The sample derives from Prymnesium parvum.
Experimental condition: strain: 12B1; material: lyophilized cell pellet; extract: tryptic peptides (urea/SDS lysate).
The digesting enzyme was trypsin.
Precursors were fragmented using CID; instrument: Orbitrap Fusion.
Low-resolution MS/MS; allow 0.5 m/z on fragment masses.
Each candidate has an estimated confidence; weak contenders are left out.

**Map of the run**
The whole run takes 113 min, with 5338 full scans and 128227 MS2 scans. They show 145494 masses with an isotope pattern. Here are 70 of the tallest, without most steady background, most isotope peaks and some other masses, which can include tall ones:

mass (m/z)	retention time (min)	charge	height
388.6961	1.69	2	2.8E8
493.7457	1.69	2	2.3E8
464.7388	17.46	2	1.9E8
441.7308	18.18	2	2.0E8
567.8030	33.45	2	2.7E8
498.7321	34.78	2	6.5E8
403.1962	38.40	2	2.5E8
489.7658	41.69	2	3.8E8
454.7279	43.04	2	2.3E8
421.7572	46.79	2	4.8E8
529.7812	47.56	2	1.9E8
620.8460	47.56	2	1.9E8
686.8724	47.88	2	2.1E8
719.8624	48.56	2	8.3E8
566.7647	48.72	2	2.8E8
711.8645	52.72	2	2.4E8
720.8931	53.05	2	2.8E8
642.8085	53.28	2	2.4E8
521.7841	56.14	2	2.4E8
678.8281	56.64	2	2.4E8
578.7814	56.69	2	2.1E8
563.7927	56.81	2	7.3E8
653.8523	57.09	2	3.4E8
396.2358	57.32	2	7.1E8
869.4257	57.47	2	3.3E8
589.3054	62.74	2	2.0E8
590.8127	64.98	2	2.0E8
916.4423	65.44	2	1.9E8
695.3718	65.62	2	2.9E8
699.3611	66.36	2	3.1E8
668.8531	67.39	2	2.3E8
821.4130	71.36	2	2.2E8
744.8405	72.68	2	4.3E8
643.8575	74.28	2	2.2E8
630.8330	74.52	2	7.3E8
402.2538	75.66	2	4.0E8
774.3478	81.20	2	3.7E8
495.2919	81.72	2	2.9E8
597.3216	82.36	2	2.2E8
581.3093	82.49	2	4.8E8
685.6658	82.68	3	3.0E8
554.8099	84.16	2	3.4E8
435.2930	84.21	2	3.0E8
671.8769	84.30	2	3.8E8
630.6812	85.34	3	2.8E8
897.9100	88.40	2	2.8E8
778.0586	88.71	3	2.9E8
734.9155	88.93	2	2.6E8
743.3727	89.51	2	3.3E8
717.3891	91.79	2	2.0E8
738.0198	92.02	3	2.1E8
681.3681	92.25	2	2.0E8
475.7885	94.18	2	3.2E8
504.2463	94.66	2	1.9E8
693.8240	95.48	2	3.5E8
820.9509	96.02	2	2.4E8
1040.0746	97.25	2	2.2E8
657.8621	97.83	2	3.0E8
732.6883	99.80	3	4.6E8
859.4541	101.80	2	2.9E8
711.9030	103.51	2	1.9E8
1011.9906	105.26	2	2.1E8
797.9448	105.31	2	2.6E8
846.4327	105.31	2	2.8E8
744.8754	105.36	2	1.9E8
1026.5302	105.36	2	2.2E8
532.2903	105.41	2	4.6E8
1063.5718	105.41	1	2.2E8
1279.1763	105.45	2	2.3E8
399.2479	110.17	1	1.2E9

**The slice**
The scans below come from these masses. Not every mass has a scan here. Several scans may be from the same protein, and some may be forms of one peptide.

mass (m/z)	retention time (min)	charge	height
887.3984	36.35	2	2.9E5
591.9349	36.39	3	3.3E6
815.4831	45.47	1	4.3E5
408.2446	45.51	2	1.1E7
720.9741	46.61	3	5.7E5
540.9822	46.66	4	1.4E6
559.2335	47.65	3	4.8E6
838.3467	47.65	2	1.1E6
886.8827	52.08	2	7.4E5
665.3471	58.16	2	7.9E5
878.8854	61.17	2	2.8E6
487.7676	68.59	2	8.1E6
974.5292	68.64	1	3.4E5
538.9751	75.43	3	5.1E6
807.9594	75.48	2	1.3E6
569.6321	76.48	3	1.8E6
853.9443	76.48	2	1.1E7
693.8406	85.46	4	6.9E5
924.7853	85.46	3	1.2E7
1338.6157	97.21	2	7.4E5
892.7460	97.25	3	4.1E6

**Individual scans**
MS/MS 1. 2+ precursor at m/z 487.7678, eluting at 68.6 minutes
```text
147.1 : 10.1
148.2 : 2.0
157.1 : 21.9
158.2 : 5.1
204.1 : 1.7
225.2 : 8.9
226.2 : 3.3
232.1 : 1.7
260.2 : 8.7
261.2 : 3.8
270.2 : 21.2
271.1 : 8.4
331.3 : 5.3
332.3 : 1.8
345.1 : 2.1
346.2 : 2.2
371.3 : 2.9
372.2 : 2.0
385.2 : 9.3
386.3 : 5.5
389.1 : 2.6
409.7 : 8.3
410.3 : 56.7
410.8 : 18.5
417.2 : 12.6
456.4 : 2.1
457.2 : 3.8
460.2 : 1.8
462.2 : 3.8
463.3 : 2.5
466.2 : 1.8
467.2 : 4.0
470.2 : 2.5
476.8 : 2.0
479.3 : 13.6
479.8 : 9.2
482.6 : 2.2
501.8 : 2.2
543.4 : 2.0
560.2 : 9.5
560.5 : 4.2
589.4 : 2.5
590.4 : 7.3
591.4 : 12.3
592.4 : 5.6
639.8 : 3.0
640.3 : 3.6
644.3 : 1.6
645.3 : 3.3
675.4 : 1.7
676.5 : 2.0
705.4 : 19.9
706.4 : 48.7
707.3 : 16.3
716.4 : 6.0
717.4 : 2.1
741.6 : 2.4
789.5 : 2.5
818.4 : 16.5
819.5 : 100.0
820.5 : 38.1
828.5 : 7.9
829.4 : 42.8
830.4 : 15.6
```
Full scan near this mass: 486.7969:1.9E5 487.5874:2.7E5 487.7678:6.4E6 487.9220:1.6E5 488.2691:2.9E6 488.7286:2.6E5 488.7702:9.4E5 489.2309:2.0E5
Best candidate: GVLDVC[Carbamidomethyl]AIK (almost certain)
Annotated peaks: y1 = 147.1, b2 = 157.1, y2 = 260.2, b3 = 270.2, y3 = 331.3, b4 = 385.2, y7(2+) = 409.7, b5-H2O = 466.2, parent-NH3(2+) = 479.8, y5 = 590.4, b6 = 644.3, y6 = 705.4, y7 = 818.4, b8 = 828.5

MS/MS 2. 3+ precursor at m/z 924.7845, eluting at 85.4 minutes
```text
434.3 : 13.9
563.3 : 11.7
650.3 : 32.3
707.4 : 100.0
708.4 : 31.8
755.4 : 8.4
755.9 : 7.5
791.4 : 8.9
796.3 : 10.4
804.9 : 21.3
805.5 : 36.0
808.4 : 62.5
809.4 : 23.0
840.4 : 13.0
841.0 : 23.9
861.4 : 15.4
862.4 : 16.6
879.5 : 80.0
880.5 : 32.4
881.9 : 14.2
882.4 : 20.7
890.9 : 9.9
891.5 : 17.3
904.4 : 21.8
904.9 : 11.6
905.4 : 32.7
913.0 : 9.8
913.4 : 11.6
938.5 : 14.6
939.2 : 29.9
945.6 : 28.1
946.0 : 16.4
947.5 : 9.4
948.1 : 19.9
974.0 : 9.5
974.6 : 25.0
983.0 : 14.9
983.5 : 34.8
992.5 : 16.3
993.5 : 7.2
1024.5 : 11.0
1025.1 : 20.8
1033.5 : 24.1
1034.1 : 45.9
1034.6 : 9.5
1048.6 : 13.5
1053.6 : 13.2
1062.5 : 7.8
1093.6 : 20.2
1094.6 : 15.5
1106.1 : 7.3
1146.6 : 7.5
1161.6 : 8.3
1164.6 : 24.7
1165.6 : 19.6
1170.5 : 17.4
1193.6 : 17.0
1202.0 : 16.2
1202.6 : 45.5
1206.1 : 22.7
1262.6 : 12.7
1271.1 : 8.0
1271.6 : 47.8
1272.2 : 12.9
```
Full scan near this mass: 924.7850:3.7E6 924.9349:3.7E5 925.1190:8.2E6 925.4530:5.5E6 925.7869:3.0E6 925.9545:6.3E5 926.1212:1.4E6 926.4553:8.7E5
Best candidate: AVAQPVSDDRDIQNVATIATGSEAMGR (almost certain)
Annotated peaks: y4 = 434.3, y5 = 563.3, y6 = 650.3, y7 = 707.4, y7 13C = 708.4, b14(2+) = 755.4, y8-NH3 = 791.4, b15(2+) = 804.9, y8 = 808.4, y8 13C = 809.4, b16(2+) = 840.4, y9-H2O = 861.4, y9 = 879.5, y9 13C = 880.5, b17-H2O(2+) = 881.9, b17(2+) = 890.9, b18-H2O(2+) = 938.5, y18(2+) = 945.6, b18(2+) = 947.5, b19(2+) = 983.0, y10 = 992.5, y10 13C = 993.5, b20-H2O(2+) = 1024.5, b20(2+) = 1033.5, b21(2+) = 1062.5, y11 = 1093.6, y11 13C = 1094.6, b22(2+) = 1106.1, y12-H2O = 1146.6, y12 = 1164.6, y12 13C = 1165.6, b23(2+) = 1170.5, y23(2+) = 1202.0, b25(2+) = 1271.6

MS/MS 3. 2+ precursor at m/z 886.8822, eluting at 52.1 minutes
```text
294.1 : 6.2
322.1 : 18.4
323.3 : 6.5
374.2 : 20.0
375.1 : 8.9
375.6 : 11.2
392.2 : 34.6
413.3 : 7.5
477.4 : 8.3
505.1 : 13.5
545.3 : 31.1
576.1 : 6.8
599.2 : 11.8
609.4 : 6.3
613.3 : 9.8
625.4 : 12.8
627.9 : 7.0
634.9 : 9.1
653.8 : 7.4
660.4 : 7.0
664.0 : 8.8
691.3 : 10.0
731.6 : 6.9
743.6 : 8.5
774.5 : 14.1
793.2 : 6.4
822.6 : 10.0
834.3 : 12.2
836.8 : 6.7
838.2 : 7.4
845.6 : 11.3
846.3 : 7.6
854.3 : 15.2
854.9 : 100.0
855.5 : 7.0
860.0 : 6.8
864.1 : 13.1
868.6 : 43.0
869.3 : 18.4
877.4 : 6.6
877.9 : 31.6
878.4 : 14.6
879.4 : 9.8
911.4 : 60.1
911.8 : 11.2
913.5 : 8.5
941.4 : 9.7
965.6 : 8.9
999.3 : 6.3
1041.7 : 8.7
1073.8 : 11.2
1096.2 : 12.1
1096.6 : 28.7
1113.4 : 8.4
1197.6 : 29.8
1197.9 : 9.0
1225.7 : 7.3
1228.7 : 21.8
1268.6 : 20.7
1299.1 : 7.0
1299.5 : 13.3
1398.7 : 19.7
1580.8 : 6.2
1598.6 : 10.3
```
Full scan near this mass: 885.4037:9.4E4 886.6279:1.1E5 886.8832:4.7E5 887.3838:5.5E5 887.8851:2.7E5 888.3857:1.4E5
Best candidate: C[Pyro-carbamidomethyl]TM[Oxidation]IATGQHNDAVAER (more likely than not)
Annotated peaks: b3-H2O = 374.2, b3 = 392.2, b4 = 505.1, y5 = 545.3, b5 = 576.1, y11(2+) = 599.2, y12(2+) = 634.9, y6 = 660.4, y7 = 774.5, parent-H2O(2+) = 877.9, y8 = 911.4, b9 = 999.3, y10 = 1096.6, b10 = 1113.4, y11 = 1197.6, b11 = 1228.7, y12 = 1268.6, b12 = 1299.5, b13 = 1398.7, b15-H2O = 1580.8, b15 = 1598.6

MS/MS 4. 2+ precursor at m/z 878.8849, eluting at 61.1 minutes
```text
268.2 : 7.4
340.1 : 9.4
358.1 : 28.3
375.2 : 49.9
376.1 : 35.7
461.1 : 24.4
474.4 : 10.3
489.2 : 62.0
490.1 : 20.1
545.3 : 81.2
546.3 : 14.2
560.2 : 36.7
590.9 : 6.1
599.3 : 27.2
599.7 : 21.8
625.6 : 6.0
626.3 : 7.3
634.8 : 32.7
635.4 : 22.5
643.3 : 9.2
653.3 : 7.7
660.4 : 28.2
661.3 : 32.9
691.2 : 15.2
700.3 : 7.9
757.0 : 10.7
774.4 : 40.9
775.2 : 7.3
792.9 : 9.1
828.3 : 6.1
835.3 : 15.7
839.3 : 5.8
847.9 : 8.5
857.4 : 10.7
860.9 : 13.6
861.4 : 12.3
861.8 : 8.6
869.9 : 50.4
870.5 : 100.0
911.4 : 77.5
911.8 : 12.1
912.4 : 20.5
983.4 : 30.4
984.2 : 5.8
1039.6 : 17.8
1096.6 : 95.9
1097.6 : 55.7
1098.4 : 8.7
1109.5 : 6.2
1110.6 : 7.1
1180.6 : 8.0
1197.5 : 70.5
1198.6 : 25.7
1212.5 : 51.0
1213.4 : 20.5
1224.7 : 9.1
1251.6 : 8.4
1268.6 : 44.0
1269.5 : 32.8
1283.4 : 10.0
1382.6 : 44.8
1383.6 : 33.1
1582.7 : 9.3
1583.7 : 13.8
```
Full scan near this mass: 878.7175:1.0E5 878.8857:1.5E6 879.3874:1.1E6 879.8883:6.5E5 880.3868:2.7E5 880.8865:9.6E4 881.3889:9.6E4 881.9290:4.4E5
Best candidate: C[Pyro-carbamidomethyl]TMIATGQHNDAVAER (more likely than not)
Annotated peaks: b3-H2O = 358.1, y3 = 375.2, y4 = 474.4, b4 = 489.2, b4 13C = 490.1, y5 = 545.3, y5 13C = 546.3, b5 = 560.2, y11(2+) = 599.3, y12(2+) = 634.8, b6-H2O = 643.3, y6 = 660.4, b6 = 661.3, b7-H2O = 700.3, y14(2+) = 757.0, y7 = 774.4, y7 13C = 775.2, b8-H2O = 828.3, parent-H2O(2+) = 869.9, y8 = 911.4, b9 = 983.4, y9 = 1039.6, y10 = 1096.6, y11-NH3 = 1180.6, y11 = 1197.5, y11 13C = 1198.6, b11 = 1212.5, b11 13C = 1213.4, y12-NH3 = 1251.6, y12 = 1268.6, y12 13C = 1269.5, b12 = 1283.4, b13 = 1382.6, b13 13C = 1383.6, b15 = 1582.7

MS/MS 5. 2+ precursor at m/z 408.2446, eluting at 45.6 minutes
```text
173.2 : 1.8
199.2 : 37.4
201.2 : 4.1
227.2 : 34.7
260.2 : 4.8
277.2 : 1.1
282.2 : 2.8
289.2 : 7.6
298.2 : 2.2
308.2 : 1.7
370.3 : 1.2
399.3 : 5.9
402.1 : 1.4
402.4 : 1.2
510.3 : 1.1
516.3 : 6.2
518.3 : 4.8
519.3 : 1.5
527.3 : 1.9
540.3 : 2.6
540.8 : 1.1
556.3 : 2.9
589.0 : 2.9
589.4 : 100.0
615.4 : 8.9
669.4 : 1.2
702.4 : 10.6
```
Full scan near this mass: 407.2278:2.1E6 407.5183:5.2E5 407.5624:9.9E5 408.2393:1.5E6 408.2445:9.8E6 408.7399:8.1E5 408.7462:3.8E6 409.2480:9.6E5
Best candidate: LLAEEIK (highly likely)
Annotated peaks: a2 = 199.2, b2 = 227.2, y2 = 260.2, b3 = 298.2, y4 = 518.3, y4 13C = 519.3, b5 = 556.3, y5 = 589.4, b6 = 669.4, y6 = 702.4

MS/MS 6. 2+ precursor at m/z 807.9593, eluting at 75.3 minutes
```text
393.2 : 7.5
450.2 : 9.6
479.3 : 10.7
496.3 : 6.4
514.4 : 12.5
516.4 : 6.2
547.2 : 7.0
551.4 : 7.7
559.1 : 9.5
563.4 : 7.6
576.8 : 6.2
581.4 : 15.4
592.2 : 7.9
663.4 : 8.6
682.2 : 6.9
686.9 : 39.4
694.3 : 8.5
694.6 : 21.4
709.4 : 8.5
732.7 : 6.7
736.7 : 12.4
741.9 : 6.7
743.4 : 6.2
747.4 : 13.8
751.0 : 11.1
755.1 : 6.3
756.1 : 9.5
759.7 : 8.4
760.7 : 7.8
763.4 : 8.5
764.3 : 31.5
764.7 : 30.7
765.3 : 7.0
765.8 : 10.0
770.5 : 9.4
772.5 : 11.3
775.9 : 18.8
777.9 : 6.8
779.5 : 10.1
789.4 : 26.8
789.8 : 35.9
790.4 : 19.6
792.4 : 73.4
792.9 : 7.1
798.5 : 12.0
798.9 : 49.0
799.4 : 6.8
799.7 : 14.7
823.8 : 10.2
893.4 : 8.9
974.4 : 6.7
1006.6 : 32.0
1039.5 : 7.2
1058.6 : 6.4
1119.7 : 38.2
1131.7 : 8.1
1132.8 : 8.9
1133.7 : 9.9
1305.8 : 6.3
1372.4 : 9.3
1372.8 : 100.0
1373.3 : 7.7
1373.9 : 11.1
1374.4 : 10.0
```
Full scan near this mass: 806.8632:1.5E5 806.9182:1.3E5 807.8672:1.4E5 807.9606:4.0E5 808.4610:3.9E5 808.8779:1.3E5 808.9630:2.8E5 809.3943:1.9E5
Best candidate: NKPGVITLPSGLQYK (almost certain)
Annotated peaks: b5-NH3 = 479.3, b5 = 496.3, y4 = 551.4, a6 = 581.4, y13(2+) = 686.9, y14(2+) = 751.0, y7 = 792.4, parent-H2O(2+) = 798.9, y9 = 1006.6, y10 = 1119.7, b13 = 1305.8, y13 = 1372.8

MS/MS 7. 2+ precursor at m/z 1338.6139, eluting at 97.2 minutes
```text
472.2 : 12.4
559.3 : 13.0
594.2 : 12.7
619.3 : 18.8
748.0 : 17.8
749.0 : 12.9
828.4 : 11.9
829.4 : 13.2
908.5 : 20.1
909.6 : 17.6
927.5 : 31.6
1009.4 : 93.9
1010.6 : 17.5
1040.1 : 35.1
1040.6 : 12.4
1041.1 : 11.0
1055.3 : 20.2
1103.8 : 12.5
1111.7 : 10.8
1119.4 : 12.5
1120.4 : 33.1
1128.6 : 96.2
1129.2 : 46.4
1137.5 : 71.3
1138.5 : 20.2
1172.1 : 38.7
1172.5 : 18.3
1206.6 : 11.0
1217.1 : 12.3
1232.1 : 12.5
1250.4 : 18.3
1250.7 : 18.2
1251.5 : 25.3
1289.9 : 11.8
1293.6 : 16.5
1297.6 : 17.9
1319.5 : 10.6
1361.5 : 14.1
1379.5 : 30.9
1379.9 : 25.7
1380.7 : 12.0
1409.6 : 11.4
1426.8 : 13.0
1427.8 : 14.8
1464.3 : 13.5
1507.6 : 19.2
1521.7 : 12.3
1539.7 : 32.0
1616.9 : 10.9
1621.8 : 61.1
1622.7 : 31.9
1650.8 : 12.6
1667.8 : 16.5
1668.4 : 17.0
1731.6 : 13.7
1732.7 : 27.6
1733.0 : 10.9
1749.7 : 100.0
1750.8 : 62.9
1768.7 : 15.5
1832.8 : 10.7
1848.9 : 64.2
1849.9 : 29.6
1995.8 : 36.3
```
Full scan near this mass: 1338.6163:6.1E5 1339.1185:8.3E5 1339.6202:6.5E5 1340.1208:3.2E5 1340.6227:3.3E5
Best candidate: GYISPYFVQNQELQTC[Carbamidomethyl]EFNNPK (almost certain)
Annotated peaks: y4 = 472.2, y5 = 619.3, b7 = 828.4, y7 = 908.5, b8 = 927.5, y8 = 1009.4, y8 13C = 1010.6, y9-H2O = 1119.4, y9-NH3 = 1120.4, y18(2+) = 1128.6, y9 = 1137.5, y9 13C = 1138.5, y19(2+) = 1172.1, y10 = 1250.7, b11 = 1297.6, y11-H2O = 1361.5, y11 = 1379.5, b12-NH3 = 1409.6, b12 = 1426.8, y12 = 1507.6, b13-H2O = 1521.7, b13 = 1539.7, y13 = 1621.8, y13 13C = 1622.7, b14-NH3 = 1650.8, b14 = 1667.8, y14-NH3 = 1732.7, y14 = 1749.7, y14 13C = 1750.8, b15 = 1768.7, y15 = 1848.9, y15 13C = 1849.9, y16 = 1995.8

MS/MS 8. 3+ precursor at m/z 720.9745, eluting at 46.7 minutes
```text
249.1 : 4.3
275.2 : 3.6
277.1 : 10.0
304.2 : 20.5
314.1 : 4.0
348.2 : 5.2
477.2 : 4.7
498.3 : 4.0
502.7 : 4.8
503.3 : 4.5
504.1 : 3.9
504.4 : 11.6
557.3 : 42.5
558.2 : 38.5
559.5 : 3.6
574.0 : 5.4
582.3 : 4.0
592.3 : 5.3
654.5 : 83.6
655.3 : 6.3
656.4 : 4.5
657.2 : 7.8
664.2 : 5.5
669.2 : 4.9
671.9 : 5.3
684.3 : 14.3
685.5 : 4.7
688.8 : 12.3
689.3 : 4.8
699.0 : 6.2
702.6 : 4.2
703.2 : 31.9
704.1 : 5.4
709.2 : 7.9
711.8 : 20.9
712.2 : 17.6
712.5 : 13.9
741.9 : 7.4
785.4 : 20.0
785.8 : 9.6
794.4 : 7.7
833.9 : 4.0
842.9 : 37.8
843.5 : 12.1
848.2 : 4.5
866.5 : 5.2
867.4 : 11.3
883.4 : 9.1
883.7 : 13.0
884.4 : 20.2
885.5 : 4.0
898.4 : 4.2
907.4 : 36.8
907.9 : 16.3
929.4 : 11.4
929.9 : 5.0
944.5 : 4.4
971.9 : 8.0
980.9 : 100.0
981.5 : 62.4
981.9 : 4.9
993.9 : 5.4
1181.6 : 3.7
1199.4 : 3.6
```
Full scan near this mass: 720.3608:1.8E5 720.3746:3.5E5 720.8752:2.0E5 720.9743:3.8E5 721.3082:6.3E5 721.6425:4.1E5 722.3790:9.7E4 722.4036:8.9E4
Best candidate: AEFEDSDSEFDKEKAEER (almost certain)
Annotated peaks: y2 = 304.2, b3 = 348.2, b4 = 477.2, y4 = 504.4, b5 = 592.3, y16(3+) = 654.5, y11(2+) = 684.3, y12(2+) = 741.9, y13(2+) = 785.4, b7 = 794.4, y14(2+) = 842.9, y15(2+) = 907.4, b16(2+) = 929.4, y16(2+) = 980.9, b17(2+) = 993.9

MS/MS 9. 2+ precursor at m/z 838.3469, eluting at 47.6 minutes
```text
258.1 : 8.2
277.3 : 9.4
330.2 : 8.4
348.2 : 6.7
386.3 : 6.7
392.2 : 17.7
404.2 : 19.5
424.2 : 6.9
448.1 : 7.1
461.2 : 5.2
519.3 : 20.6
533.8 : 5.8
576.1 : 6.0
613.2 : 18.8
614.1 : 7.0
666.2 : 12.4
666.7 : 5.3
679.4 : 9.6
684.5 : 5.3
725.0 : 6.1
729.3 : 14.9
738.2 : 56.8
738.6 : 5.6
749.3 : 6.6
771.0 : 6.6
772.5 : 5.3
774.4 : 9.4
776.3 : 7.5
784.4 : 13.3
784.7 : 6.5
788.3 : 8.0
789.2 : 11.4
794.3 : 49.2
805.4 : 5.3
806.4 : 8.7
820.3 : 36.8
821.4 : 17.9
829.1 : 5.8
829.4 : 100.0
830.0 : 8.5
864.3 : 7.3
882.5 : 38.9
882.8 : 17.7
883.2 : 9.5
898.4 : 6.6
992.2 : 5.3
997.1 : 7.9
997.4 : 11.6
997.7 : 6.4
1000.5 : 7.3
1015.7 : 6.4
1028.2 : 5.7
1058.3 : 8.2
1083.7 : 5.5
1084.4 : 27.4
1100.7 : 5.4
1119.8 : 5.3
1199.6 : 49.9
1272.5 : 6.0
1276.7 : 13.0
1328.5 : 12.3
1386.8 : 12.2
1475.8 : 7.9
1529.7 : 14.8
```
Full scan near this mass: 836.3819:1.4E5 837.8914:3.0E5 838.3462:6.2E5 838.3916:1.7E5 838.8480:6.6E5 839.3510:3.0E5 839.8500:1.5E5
Against scan 8, the neutral mass is about 485.22 Da lighter. Shared peaks include that scan's b3 and b7. Shifted by that mass, divided by the ion's charge: scan 8's y16(2+) to 738.2 (y12(2+) here).
Best candidate: AEFEDSDSEFDKEK (almost certain)
Annotated peaks: y2-H2O = 258.1, b3-H2O = 330.2, b3 = 348.2, y3-H2O = 386.3, y3 = 404.2, y4 = 519.3, y9-H2O(2+) = 533.8, y5 = 666.2, b6 = 679.4, y12-H2O(2+) = 729.3, y12(2+) = 738.2, b7-H2O = 776.3, b7 = 794.3, parent-H2O(2+) = 829.4, y7 = 882.5, b9-H2O = 992.2, y8 = 997.4, y9 = 1084.4, y10 = 1199.6, b11 = 1272.5, y11 = 1328.5, y12 = 1475.8, b13 = 1529.7

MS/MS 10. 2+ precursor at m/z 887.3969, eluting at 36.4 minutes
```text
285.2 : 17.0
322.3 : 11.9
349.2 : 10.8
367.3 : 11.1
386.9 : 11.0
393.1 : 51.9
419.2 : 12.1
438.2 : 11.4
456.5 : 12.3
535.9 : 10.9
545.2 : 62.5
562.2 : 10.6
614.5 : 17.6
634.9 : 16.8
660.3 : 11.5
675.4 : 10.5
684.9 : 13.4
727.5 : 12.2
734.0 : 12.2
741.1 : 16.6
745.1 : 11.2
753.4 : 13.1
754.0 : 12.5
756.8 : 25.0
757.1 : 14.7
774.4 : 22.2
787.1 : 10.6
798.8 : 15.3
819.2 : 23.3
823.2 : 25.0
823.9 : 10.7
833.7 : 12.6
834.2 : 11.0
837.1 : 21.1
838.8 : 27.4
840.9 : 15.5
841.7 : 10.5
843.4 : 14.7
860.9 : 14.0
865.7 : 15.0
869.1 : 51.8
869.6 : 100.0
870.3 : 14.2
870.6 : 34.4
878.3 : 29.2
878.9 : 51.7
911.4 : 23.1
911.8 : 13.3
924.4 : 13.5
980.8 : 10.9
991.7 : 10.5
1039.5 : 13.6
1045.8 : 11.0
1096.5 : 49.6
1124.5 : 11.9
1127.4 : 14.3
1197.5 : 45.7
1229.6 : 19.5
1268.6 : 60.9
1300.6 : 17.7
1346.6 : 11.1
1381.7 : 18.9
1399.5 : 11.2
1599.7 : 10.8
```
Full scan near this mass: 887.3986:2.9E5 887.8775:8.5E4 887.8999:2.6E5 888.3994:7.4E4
Best candidate: C[Carbamidomethyl]TMIATGQHNDAVAER (almost certain)
Annotated peaks: b3 = 393.1, y5 = 545.2, y12(2+) = 634.9, y6 or b6-H2O = 660.3, y14(2+) = 757.1, y7 = 774.4, parent-H2O(2+) = 878.3, y8 = 911.4, y9 = 1039.5, y10 = 1096.5, y11 = 1197.5, b11 = 1229.6, y12 = 1268.6, b12 = 1300.6, y13 = 1381.7, b13 = 1399.5, b15 = 1599.7

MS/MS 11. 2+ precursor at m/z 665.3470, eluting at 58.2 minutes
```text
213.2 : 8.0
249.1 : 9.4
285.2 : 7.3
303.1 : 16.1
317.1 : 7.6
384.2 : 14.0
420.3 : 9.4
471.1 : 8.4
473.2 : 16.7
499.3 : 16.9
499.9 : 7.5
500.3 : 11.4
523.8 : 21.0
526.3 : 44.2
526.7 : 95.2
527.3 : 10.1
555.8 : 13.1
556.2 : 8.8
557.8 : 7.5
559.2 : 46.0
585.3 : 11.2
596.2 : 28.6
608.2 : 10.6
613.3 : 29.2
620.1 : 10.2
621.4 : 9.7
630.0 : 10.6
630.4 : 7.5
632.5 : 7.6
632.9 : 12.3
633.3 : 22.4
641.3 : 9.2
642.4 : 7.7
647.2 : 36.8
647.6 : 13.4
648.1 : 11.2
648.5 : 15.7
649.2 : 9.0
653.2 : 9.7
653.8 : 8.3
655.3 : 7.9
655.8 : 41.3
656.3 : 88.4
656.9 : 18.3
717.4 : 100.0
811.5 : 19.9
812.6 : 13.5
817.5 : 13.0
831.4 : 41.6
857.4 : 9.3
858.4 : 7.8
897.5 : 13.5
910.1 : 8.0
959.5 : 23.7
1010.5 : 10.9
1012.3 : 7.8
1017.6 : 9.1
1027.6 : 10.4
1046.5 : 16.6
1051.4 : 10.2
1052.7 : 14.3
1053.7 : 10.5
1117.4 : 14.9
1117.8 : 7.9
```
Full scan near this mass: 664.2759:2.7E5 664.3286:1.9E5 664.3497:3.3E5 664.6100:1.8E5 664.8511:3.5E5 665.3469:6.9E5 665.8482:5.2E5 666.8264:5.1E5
Best candidate: LVASGANPM[Oxidation]GLQR (almost certain)
Annotated peaks: b2 = 213.2, y2-H2O = 285.2, y2 = 303.1, y4 = 473.2, b6 = 499.3, y10(2+) = 523.8, y11(2+) = 559.2, a7 = 585.3, b7-NH3 = 596.2, b7 = 613.3, parent-H2O(2+) = 656.3, y6 = 717.4, y7 = 831.4, b9 = 857.4, y9 = 959.5, b11-NH3 = 1010.5, b11 = 1027.6, y10 = 1046.5

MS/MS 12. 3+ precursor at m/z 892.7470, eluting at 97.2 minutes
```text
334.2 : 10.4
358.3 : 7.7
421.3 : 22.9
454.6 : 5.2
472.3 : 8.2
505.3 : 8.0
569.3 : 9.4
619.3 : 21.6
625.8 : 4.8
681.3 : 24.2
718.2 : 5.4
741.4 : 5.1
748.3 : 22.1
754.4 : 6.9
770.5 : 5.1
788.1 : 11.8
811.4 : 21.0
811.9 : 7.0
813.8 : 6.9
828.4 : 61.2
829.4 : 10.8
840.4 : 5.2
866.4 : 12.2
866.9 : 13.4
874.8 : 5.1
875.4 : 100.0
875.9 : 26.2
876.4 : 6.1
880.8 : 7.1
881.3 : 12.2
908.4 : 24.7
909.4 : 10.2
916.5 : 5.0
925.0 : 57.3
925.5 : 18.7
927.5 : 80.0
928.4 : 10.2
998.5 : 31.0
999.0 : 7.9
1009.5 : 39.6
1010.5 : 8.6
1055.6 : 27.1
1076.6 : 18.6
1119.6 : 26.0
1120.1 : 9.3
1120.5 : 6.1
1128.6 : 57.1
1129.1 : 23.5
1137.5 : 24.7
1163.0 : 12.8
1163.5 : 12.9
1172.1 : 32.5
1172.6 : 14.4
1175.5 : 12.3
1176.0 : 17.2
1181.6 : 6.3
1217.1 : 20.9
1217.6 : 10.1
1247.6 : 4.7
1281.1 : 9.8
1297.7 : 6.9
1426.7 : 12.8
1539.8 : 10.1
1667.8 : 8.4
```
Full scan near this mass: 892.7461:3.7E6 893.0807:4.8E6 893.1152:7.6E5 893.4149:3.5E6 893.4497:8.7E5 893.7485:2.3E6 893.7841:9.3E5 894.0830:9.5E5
Same neutral mass as scan 7, at another charge and at about the same time. Recurring here: scan 7's b14, y4, y5, y7, y8, y9, y18(2+) and y19(2+).
Best candidate: GYISPYFVQNQELQTC[Carbamidomethyl]EFNNPK (almost certain)
Annotated peaks: b3 = 334.2, y3 = 358.3, b4 = 421.3, y4 = 472.3, y8(2+) = 505.3, y9(2+) = 569.3, y5 = 619.3, y10(2+) = 625.8, b6 or y11-H2O(2+) = 681.3, y6 = 748.3, y12(2+) = 754.4, b13(2+) = 770.5, y13(2+) = 811.4, b7 = 828.4, b7 13C = 829.4, y14-H2O(2+) = 866.4, y14(2+) = 875.4, y7 = 908.4, y7 13C = 909.4, y15(2+) = 925.0, b8 = 927.5, b8 13C = 928.4, y16(2+) = 998.5, y8 = 1009.5, y8 13C = 1010.5, b9 = 1055.6, y18-H2O(2+) or y9-H2O = 1119.6, y18(2+) = 1128.6, y9 = 1137.5, y19-H2O(2+) = 1163.0, y19(2+) = 1172.1, b20(2+) = 1217.1, b11 = 1297.7, b12 = 1426.7, b13 = 1539.8, b14 = 1667.8

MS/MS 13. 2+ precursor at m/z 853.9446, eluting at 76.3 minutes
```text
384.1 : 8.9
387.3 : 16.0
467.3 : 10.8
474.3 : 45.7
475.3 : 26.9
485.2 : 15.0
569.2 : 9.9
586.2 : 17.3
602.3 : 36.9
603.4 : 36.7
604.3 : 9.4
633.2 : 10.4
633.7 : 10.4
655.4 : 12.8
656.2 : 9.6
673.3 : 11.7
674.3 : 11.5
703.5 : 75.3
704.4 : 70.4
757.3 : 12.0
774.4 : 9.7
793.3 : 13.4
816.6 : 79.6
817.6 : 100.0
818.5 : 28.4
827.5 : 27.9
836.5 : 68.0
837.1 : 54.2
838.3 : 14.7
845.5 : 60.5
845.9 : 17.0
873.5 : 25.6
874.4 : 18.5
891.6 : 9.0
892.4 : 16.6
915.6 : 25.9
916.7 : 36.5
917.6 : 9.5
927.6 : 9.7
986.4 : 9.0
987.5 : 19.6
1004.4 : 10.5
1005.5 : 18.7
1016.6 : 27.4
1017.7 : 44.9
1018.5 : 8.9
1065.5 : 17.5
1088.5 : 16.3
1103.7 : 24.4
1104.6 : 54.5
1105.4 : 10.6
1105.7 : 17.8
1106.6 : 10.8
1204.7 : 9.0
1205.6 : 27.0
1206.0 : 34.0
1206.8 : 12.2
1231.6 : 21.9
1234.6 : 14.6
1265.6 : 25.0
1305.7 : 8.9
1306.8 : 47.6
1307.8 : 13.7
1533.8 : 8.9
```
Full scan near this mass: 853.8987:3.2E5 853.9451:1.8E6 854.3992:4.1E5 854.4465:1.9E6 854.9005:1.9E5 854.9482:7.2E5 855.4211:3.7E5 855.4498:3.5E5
Best candidate: AGDGTTTSTVLTQSLVR (almost certain)
Annotated peaks: y3 = 387.3, y4 = 474.3, b6-H2O = 485.2, b7-H2O = 586.2, y5 = 602.3, b7 = 604.3, b8-H2O = 673.3, y6 = 703.5, b9-H2O = 774.4, y7 = 816.6, b10-H2O = 873.5, b10-H2O 13C = 874.4, b10 = 891.6, y8 = 915.6, b11-H2O = 986.4, b11 = 1004.4, y9 = 1016.6, y10 = 1103.7, y11 = 1204.7, y12 = 1305.7

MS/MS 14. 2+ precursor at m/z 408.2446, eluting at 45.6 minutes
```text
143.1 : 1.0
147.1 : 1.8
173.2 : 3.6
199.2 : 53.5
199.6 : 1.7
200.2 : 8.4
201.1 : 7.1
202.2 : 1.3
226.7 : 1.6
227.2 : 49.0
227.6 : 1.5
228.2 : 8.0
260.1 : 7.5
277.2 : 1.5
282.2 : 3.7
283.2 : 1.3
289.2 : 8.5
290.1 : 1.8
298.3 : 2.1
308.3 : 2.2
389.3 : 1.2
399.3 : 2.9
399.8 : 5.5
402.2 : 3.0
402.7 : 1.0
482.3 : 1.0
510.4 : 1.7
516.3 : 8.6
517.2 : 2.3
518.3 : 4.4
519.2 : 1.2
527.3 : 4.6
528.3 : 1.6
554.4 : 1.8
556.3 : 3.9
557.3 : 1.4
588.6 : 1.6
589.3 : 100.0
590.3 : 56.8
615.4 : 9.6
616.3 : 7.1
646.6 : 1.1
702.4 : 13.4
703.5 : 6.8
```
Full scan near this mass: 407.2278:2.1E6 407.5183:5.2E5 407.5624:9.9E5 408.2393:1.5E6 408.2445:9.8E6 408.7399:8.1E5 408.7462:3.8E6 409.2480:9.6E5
The same precursor as scan 5 and at about the same time. Recurring here: that scan's b2, b3, b5, y2, y4, y5 and y6.
Best candidate: LLAEEIK (almost certain)
Annotated peaks: a2 = 199.2, b2 = 227.2, y2 = 260.1, b3 = 298.3, y4 = 518.3, y4 13C = 519.2, b5 = 556.3, b5 13C = 557.3, y5 = 589.3, y6 = 702.4, y6 13C = 703.5

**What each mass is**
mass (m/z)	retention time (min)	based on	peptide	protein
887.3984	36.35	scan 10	C[Carbamidomethyl]TMIATGQHNDAVAER	Uncharacterized protein (A0AB34JUF9)
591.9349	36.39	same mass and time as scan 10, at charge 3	C[Carbamidomethyl]TMIATGQHNDAVAER	Uncharacterized protein (A0AB34JUF9)
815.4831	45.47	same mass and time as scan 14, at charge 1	LLAEEIK	Uncharacterized protein (A0AB34JUF9)
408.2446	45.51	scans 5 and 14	LLAEEIK	Uncharacterized protein (A0AB34JUF9)
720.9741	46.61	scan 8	AEFEDSDSEFDKEKAEER	Uncharacterized protein (A0AB34JUF9)
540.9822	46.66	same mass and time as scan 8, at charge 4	AEFEDSDSEFDKEKAEER	Uncharacterized protein (A0AB34JUF9)
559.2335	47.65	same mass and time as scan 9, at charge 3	AEFEDSDSEFDKEK	Uncharacterized protein (A0AB34JUF9)
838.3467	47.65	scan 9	AEFEDSDSEFDKEK	Uncharacterized protein (A0AB34JUF9)
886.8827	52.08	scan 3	C[Pyro-carbamidomethyl]TM[Oxidation]IATGQHNDAVAER (uncertain)	Uncharacterized protein (A0AB34JUF9), if the peptide is right
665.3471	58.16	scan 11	LVASGANPM[Oxidation]GLQR	Uncharacterized protein (A0AB34JUF9)
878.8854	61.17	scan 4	C[Pyro-carbamidomethyl]TMIATGQHNDAVAER (uncertain)	Uncharacterized protein (A0AB34JUF9), if the peptide is right
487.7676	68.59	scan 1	GVLDVC[Carbamidomethyl]AIK	Uncharacterized protein (A0AB34JUF9)
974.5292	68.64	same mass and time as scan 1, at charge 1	GVLDVC[Carbamidomethyl]AIK	Uncharacterized protein (A0AB34JUF9)
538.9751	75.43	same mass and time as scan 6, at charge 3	NKPGVITLPSGLQYK	peptidylprolyl isomerase (A0AB34JHT7)
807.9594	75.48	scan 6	NKPGVITLPSGLQYK	peptidylprolyl isomerase (A0AB34JHT7)
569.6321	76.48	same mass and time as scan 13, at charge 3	AGDGTTTSTVLTQSLVR	Uncharacterized protein (A0AB34JUF9)
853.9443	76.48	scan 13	AGDGTTTSTVLTQSLVR	Uncharacterized protein (A0AB34JUF9)
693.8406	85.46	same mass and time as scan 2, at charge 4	AVAQPVSDDRDIQNVATIATGSEAMGR	Uncharacterized protein (A0AB34JUF9)
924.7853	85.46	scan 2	AVAQPVSDDRDIQNVATIATGSEAMGR	Uncharacterized protein (A0AB34JUF9)
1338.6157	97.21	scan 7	GYISPYFVQNQELQTC[Carbamidomethyl]EFNNPK	Uncharacterized protein (A0AB34JUF9)
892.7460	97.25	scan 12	GYISPYFVQNQELQTC[Carbamidomethyl]EFNNPK	Uncharacterized protein (A0AB34JUF9)

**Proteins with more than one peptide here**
- Scans 1, 2, 5, 7, 8, 9, 10, 11, 12, 13 and 14: 9 peptides of Uncharacterized protein (AB1Y20_020727, A0AB34JUF9). These scans cover residues 110-126, 131-143, 151-184, 222-243, 293-301, 354-369 and 375-392 of its 592 residues. Scans 3 and 4 may belong here too.